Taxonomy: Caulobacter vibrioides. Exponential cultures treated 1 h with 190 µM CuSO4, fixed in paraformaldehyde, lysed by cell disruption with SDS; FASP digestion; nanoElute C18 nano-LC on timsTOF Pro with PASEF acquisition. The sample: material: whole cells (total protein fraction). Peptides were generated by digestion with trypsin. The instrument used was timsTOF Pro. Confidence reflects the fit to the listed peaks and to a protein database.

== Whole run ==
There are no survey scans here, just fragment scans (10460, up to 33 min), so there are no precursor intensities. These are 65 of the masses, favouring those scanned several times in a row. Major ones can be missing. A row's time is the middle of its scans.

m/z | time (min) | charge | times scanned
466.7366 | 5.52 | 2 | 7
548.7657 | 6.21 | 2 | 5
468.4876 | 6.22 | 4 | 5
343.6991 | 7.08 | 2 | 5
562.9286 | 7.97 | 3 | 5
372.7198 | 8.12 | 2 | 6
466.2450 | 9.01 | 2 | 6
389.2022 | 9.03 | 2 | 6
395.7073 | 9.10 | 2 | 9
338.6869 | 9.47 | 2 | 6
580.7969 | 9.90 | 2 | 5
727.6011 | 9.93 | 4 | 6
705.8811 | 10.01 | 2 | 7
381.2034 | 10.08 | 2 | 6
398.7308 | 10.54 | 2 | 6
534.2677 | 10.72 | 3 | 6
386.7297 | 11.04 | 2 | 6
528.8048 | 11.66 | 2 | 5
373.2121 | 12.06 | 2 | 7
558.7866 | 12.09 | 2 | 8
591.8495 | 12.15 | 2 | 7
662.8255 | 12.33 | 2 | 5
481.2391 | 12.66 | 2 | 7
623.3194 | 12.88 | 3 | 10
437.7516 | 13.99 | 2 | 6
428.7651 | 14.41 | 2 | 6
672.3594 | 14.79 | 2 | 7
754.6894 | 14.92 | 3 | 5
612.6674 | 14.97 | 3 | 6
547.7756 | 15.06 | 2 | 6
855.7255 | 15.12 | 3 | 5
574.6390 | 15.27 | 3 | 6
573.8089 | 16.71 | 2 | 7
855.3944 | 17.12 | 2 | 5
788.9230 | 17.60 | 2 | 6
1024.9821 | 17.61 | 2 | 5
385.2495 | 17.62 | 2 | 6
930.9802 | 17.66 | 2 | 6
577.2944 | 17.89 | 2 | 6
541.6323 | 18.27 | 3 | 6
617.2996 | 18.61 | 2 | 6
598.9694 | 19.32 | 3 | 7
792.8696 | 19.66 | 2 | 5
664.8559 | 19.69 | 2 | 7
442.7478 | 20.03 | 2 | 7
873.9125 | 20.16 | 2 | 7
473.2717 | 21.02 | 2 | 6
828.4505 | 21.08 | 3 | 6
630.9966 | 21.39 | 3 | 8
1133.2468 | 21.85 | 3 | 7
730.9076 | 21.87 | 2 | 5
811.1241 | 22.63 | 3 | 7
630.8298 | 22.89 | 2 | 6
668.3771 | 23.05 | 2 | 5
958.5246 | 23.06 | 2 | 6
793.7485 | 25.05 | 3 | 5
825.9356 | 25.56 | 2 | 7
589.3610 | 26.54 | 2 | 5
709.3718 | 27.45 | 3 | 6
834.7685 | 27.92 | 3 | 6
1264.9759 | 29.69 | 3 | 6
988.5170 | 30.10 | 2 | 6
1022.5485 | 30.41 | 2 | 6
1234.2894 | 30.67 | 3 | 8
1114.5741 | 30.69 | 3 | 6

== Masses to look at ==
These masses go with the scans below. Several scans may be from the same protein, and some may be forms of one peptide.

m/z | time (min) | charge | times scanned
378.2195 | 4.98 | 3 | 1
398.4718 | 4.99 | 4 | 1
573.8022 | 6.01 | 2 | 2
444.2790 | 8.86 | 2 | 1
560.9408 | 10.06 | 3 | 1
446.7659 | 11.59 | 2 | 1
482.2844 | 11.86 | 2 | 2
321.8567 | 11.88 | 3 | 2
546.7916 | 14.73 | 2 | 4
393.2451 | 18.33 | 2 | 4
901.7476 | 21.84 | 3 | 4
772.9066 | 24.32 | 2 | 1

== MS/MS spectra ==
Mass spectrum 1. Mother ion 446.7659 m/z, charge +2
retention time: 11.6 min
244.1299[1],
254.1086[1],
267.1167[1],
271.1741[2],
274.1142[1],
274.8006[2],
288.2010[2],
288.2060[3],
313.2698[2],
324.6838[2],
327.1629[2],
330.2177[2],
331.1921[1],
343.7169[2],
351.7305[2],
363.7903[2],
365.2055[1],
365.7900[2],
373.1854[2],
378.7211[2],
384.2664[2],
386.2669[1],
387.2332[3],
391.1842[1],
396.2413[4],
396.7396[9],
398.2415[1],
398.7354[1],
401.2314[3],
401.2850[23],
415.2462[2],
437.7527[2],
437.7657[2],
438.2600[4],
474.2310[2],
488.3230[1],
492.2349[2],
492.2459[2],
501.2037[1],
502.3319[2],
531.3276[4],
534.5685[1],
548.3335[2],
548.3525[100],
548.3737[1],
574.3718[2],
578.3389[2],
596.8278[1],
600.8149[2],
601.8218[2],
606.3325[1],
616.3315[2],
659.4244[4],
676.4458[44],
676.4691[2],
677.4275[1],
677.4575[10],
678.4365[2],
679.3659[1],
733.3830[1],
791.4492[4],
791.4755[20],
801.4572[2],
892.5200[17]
Fragment ions: 244.1299: int(DK), 271.1741: y(2)-NH3, 288.2010: y(2), 327.1629: b(3)-H2O, 330.2177: y(5)-NH3++, 387.2332: y(6)-H2O++, 396.2413: y(6)++, 401.2850: y(3), 437.7527: precursor-H2O++, 474.2310: b(4)-H2O, 492.2459: b(4), 531.3276: y(4)-NH3, 548.3525: y(4), 659.4244: y(5)-NH3, 676.4458: y(5), 791.4755: y(6), 892.5200: precursor
Ranked matches: {"TDKFIIR": 0.99}
Source protein: Large ribosomal subunit protein uL2 (rplB, Q9A8V0)

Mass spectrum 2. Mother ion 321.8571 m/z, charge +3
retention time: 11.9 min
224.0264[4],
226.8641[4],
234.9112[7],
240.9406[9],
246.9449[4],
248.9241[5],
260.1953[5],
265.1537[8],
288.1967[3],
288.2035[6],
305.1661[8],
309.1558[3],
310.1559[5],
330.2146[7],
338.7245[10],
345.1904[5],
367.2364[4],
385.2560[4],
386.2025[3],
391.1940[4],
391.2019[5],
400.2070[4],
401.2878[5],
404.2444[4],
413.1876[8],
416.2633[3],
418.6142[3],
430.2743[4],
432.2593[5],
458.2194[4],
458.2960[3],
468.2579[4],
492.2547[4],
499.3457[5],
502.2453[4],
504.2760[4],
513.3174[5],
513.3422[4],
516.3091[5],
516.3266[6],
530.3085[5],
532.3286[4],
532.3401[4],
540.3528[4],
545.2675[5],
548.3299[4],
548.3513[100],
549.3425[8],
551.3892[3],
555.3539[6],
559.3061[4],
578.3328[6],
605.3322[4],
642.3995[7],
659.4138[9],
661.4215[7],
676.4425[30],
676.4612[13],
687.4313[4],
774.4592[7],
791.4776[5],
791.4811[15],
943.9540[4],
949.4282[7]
Compared with scan 1, the neutral mass is about 71.03 Da heavier. The peaks in common include scan 1's y(2), y(3), y(4), y(5) and y(6).
Fragment ions: 288.2035: y(2), 330.2146: y(5)-NH3++, 338.7245: y(5)++, 391.1940: int(DKF), 401.2878: y(3), 504.2760: int(DKFI), 545.2675: b(5)-H2O, 548.3513: y(4), 659.4138: y(5)-NH3, 676.4425: y(5), 774.4592: y(6)-NH3, 791.4776: y(6)
Ranked matches: {"ATDKFIIR": 0.99}
Source protein: Large ribosomal subunit protein uL2 (rplB, Q9A8V0)

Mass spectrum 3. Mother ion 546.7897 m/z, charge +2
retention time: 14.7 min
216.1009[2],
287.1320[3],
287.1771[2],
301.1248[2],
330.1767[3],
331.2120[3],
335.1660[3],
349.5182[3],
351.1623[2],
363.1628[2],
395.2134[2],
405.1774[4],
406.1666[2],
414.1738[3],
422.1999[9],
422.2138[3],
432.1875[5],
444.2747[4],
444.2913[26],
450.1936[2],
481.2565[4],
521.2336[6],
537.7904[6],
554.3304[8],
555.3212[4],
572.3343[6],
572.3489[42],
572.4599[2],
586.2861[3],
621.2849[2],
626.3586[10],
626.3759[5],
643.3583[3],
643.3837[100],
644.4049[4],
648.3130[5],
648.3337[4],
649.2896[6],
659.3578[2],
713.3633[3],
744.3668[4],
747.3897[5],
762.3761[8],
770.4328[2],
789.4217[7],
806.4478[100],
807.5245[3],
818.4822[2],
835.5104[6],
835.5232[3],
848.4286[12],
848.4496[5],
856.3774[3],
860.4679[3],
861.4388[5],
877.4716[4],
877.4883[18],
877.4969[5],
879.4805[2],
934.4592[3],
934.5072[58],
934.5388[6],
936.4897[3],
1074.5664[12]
Fragment ions: 216.1009: b(3), 287.1320: b(4), 331.2120: y(3), 363.1628: int(YAQ), 395.2134: y(7)-NH3++, 422.1999: a(5), 432.1875: b(5)-H2O, 444.2913: y(4), 450.1936: b(5), 521.2336: b(6), 537.7904: precursor-H2O++, 555.3212: y(5)-NH3, 572.3489: y(5), 626.3586: y(6)-NH3, 643.3837: y(6), 649.2896: b(7), 744.3668: b(8)-H2O, 762.3761: b(8), 789.4217: y(7)-NH3, 806.4478: y(7), 860.4679: y(8)-NH3, 861.4388: b(9), 877.4883: y(8), 934.5072: y(9)
Ranked matches: {"SAGAYAQLVGR": 0.99}
Source protein: Large ribosomal subunit protein uL2 (rplB, Q9A8V0)

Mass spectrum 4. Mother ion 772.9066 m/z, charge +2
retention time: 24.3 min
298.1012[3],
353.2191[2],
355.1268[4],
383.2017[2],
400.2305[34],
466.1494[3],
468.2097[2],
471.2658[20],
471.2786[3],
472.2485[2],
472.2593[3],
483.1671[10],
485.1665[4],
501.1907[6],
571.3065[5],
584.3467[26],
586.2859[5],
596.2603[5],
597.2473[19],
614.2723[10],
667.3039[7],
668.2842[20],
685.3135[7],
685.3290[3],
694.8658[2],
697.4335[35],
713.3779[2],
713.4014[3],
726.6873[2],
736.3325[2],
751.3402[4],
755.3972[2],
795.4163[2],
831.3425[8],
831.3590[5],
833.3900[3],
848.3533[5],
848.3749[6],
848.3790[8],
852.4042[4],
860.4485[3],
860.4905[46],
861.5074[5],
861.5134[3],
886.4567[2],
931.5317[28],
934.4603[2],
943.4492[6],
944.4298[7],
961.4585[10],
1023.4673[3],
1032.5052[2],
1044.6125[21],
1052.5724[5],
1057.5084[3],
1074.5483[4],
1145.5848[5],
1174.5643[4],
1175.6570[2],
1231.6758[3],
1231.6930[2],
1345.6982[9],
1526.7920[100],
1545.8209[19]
Fragment ions: 298.1012: b(3)-NH3, 355.1268: b(4)-NH3, 383.2017: y(3)-NH3, 400.2305: y(3), 471.2658: y(4), 501.1907: b(5), 584.3467: y(5), 596.2603: b(6)-H2O, 597.2473: b(6)-NH3, 614.2723: b(6), 667.3039: b(7)-H2O, 668.2842: b(7)-NH3, 685.3135: b(7), 697.4335: y(6), 831.3590: b(8)-NH3, 848.3790: b(8), 860.4905: y(7), 931.5317: y(8), 943.4492: b(9)-H2O, 944.4298: b(9)-NH3, 961.4585: b(9), 1044.6125: y(9), 1057.5084: b(10)-NH3, 1074.5483: b(10), 1145.5848: b(11), 1345.6982: y(12)
Ranked matches: {"QADGELAYILAPQR": 0.99}
Source protein: Large ribosomal subunit protein uL2 (rplB, Q9A8V0)

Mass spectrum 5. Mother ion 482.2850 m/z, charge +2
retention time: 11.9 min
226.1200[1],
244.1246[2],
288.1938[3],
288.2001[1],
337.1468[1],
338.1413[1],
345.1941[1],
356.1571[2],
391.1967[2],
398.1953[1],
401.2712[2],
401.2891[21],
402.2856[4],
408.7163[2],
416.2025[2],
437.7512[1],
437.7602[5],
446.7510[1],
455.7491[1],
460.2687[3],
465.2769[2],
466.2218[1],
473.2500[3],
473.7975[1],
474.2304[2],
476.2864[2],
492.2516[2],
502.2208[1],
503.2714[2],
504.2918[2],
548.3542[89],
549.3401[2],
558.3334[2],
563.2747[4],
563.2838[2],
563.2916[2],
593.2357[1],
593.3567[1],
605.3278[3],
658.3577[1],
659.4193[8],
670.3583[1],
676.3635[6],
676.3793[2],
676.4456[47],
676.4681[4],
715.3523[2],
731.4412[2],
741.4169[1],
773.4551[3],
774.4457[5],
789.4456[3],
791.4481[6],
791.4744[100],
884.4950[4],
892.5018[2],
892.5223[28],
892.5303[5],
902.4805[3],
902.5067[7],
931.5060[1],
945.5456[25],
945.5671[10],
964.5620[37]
Same neutral mass as scan 2, at another charge and at about the same time. The peaks in common include scan 2's y(2), y(3), y(4), y(5) and y(6).
Fragment ions: 288.2001: y(2), 391.1967: int(DKF), 401.2891: y(3), 437.7602: y(7)-H2O++, 548.3542: y(4), 563.2838: b(5), 658.3577: b(6)-H2O, 659.4193: y(5)-NH3, 676.3635: b(6), 676.4456: y(5), 773.4551: y(6)-H2O, 774.4457: y(6)-NH3, 789.4456: b(7), 791.4744: y(6), 892.5223: y(7)
Ranked matches: {"ATDKFIIR": 0.99}
Source protein: Large ribosomal subunit protein uL2 (rplB, Q9A8V0)

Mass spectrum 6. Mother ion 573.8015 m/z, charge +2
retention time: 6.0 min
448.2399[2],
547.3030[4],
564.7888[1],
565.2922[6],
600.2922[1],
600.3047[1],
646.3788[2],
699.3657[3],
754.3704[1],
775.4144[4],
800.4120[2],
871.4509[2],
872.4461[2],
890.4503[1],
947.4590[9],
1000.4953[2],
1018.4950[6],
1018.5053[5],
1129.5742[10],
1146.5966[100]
Fragment ions: 448.2399: y(4), 547.3030: y(5), 564.7888: precursor-H2O++, 565.2922: precursor-NH3++, 600.3047: b(6), 646.3788: y(6), 699.3657: b(7), 775.4144: y(7), 800.4120: b(8), 871.4509: b(9), 872.4461: y(8)-H2O, 890.4503: y(8), 947.4590: y(9), 1000.4953: b(10), 1018.5053: y(10), 1146.5966: precursor
Ranked matches: {"KAGDEVVTAEK": 0.99}
Source protein: Large ribosomal subunit protein uL2 (rplB, Q9A8V0)

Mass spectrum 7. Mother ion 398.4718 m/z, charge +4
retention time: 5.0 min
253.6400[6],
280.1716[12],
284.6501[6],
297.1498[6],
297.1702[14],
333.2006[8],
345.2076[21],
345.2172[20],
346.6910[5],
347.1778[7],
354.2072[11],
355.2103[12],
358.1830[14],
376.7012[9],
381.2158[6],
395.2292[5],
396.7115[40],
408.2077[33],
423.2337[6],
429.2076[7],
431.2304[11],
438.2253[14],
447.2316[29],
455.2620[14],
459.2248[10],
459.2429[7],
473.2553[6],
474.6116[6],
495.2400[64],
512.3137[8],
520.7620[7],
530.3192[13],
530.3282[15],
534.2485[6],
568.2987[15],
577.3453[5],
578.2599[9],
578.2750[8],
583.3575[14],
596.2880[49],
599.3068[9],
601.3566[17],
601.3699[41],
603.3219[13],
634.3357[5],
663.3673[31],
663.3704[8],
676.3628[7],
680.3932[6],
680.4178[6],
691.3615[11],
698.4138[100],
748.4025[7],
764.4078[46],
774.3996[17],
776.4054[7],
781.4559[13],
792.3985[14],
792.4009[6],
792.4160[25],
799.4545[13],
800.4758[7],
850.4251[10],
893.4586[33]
Fragment ions: 345.2172: y(3), 347.1778: b(7)++, 358.1830: int(SGGR), 395.2292: int(PVTP), 396.7115: b(8)++, 408.2077: int(GGRH), 438.2253: b(9)-H2O++, 447.2316: b(9)++, 459.2248: b(5), 512.3137: y(5)-H2O, 530.3282: y(5), 578.2750: b(6)-H2O, 583.3575: y(6)-H2O, 596.2880: b(6), 601.3699: y(6), 663.3673: b(14)-H2O++, 680.4178: y(7)-H2O, 698.4138: y(7), 774.3996: b(8)-H2O, 781.4559: y(8)-H2O, 792.4160: b(8), 799.4545: y(8), 893.4586: b(9)
Ranked matches: {"TSGGRHPVTPAGKPTK": 0.99}
Source protein: Large ribosomal subunit protein uL2 (rplB, Q9A8V0)

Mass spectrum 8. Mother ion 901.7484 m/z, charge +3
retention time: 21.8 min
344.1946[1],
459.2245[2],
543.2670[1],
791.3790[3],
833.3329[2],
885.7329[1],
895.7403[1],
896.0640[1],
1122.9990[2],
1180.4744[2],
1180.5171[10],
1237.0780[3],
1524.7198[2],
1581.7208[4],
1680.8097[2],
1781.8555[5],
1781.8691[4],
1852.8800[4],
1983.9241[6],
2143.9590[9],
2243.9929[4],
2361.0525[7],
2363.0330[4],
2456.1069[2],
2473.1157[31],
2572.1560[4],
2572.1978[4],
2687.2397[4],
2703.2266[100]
Fragment ions: 344.1946: b(3), 459.2245: b(4), 791.3790: y(15)++, 833.3329: b(7)-H2O, 895.7403: precursor-H2O+++, 896.0640: precursor-NH3+++, 1122.9990: y(21)++, 1180.5171: y(22)++, 1237.0780: y(23)++, 1524.7198: y(14), 1581.7208: y(15), 1680.8097: y(16), 1781.8555: y(17), 1852.8800: y(18), 1983.9241: y(19), 2143.9590: y(20), 2456.1069: y(23)-NH3, 2473.1157: y(23), 2572.1978: y(24), 2703.2266: precursor
Ranked matches: {"MVLDTC(cam)MATVGAVSNPDHMNQNLGK": 0.90}
Source protein: Large ribosomal subunit protein uL2 (rplB, Q9A8V0)

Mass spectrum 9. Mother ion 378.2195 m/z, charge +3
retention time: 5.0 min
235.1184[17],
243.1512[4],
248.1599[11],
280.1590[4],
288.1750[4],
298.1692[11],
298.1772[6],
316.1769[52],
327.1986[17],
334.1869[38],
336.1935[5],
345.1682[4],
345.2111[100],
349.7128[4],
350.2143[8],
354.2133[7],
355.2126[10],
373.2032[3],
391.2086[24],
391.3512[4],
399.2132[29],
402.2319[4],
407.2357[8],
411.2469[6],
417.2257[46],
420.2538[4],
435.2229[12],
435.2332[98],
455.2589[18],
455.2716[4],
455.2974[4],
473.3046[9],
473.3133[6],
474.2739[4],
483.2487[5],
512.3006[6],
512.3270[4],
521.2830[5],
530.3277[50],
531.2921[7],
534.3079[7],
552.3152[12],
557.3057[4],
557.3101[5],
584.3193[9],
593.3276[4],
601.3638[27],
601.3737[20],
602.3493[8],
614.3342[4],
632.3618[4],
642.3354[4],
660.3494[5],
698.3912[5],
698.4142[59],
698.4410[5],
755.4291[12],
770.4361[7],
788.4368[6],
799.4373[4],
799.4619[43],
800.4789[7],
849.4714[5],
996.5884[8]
Relative to scan 7, this peptide measures about 458.22 Da lighter. Recurring here: scan 7's y(3), y(5), y(6), y(7) and y(8). Moved by the same mass: scan 7's b(8) to 334.1869 (b(3) here), b(9) to 435.2332 (b(4) here).
Fragment ions: 235.1184: b(2), 248.1599: y(2), 298.1772: int(PVT), 316.1769: b(3)-H2O, 327.1986: y(3)-H2O, 334.1869: b(3), 345.2111: y(3), 349.7128: y(7)++, 354.2133: int(PAGK), 407.2357: a(4), 417.2257: b(4)-H2O, 435.2332: b(4), 455.2974: y(4)-H2O, 473.3046: y(4), 530.3277: y(5), 552.3152: int(PAGKPT), 601.3638: y(6), 642.3354: b(7)-H2O, 660.3494: b(7), 698.4142: y(7), 770.4361: b(8)-H2O, 788.4368: b(8), 799.4619: y(8)
Ranked matches: {"HPVTPAGKPTK": 0.99}
Source protein: Large ribosomal subunit protein uL2 (rplB, Q9A8V0)

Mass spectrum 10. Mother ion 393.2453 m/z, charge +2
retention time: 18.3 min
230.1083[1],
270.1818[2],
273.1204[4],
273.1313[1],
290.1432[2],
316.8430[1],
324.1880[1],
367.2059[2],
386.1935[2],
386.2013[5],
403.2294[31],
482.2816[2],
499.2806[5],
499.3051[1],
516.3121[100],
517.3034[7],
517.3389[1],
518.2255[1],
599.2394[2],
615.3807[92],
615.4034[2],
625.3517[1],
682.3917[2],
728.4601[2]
Fragment ions: 270.1818: b(3), 273.1204: y(2)-NH3, 290.1432: y(2), 386.2013: y(3)-NH3, 403.2294: y(3), 499.2806: y(4)-NH3, 516.3121: y(4), 615.3807: y(5), 728.4601: y(6)
Ranked matches: {"GLVLIDR": 0.99}
Source protein: Large ribosomal subunit protein uL2 (rplB, Q9A8V0)

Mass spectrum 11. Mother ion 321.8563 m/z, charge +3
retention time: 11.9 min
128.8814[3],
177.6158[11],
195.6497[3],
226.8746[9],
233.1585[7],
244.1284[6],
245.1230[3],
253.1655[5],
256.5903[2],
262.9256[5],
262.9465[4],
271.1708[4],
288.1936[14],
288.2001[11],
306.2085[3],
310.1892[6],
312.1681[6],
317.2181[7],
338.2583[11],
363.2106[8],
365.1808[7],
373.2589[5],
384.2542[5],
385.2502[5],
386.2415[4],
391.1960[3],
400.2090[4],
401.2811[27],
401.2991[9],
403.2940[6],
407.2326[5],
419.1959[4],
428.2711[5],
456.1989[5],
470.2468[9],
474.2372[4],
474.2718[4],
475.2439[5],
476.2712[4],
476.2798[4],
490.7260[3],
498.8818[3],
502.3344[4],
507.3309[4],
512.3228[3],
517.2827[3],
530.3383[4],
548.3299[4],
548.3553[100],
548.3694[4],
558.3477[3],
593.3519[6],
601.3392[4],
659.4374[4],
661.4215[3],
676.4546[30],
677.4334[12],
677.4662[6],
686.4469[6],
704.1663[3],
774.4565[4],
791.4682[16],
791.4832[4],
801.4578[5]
The same precursor as scan 2 and at about the same time. Shared peaks include that scan's y(2), y(3), y(4), y(5) and y(6).
Fragment ions: 288.2001: y(2), 384.2542: y(3)-NH3, 391.1960: int(DKF), 401.2811: y(3), 548.3553: y(4), 676.4546: y(5), 774.4565: y(6)-NH3, 791.4832: y(6)
Ranked matches: {"ATDKFIIR": 0.98}
Source protein: Large ribosomal subunit protein uL2 (rplB, Q9A8V0)

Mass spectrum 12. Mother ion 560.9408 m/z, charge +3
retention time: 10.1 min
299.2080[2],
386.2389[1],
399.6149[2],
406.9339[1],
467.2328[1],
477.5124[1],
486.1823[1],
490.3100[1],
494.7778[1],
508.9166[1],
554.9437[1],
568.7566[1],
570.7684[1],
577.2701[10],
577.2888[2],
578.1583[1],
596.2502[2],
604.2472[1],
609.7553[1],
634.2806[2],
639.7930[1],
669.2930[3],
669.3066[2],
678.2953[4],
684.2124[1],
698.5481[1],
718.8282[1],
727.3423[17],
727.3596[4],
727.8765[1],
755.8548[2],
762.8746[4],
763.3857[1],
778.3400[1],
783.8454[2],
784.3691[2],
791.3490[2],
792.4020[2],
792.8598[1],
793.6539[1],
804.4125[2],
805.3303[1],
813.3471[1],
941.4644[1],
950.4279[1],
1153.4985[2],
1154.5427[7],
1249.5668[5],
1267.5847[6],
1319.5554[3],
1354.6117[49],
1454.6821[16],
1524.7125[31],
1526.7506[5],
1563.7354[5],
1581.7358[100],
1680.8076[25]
Fragment ions: 299.2080: y(3)-H2O, 554.9437: precursor-H2O+++, 568.7566: y(10)-NH3++, 577.2701: y(10)++, 669.2930: y(12)-NH3++, 718.8282: y(13)-NH3++, 727.3423: y(13)++, 762.8746: y(14)++, 804.4125: y(7), 941.4644: y(8), 1249.5668: y(11)-H2O, 1267.5847: y(11), 1354.6117: y(12), 1524.7125: y(14), 1563.7354: y(15)-H2O, 1581.7358: y(15), 1680.8076: precursor
Ranked matches: {"VGAVSNPDHMNQNLGK": 0.99}
Source protein: Large ribosomal subunit protein uL2 (rplB, Q9A8V0)

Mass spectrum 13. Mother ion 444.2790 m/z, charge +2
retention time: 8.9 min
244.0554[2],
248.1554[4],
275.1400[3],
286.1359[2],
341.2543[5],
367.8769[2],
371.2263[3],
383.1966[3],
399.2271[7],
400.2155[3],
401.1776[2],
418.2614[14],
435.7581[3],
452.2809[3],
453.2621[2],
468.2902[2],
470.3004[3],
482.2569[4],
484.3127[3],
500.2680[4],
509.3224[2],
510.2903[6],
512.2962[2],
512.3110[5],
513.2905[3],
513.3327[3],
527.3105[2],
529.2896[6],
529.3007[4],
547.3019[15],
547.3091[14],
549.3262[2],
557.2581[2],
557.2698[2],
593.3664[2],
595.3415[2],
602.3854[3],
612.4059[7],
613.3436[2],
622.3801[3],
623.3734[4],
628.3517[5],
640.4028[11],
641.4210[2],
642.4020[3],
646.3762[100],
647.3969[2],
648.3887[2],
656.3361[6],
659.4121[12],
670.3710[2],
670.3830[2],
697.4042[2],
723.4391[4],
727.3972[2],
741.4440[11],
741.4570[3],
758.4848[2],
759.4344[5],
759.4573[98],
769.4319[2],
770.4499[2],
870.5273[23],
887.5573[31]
Fragment ions: 341.2543: b(3), 371.2263: b(7)++, 418.2614: y(4), 452.2809: b(4)-H2O, 453.2621: b(4)-NH3, 470.3004: b(4), 510.2903: b(5)-NH3, 527.3105: b(5), 529.3007: y(5)-H2O, 547.3091: y(5), 612.4059: a(6), 622.3801: b(6)-H2O, 623.3734: b(6)-NH3, 640.4028: b(6), 646.3762: y(6), 723.4391: b(7)-H2O, 741.4570: b(7), 759.4573: y(7), 887.5573: precursor
Ranked matches: {"KLVEGLTK": 0.99}
Source protein: Large ribosomal subunit protein uL2 (rplB, Q9A8V0)

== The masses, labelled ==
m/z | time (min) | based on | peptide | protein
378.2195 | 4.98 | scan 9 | HPVTPAGKPTK | rplB
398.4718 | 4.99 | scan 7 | TSGGRHPVTPAGKPTK | rplB
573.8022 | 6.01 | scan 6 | KAGDEVVTAEK | rplB
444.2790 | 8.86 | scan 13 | KLVEGLTK | rplB
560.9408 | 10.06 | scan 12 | VGAVSNPDHMNQNLGK | rplB
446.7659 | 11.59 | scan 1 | TDKFIIR | rplB
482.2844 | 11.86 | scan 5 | ATDKFIIR | rplB
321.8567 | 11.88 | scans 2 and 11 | ATDKFIIR | rplB
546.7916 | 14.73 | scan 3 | SAGAYAQLVGR | rplB
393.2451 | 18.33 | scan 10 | GLVLIDR | rplB
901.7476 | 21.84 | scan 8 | MVLDTC(cam)MATVGAVSNPDHMNQNLGK | rplB
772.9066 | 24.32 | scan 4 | QADGELAYILAPQR | rplB

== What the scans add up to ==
- Scans 1, 2, 3, 4, 5, 6, 7, 8, 9, 10, 11, 12 and 13: 11 peptides of Large ribosomal subunit protein uL2 (rplB, Q9A8V0). These scans cover residues 15-21, 32-39, 96-109, 111-121, 157-167, 183-207, 239-254 and 263-270 of its 279 residues.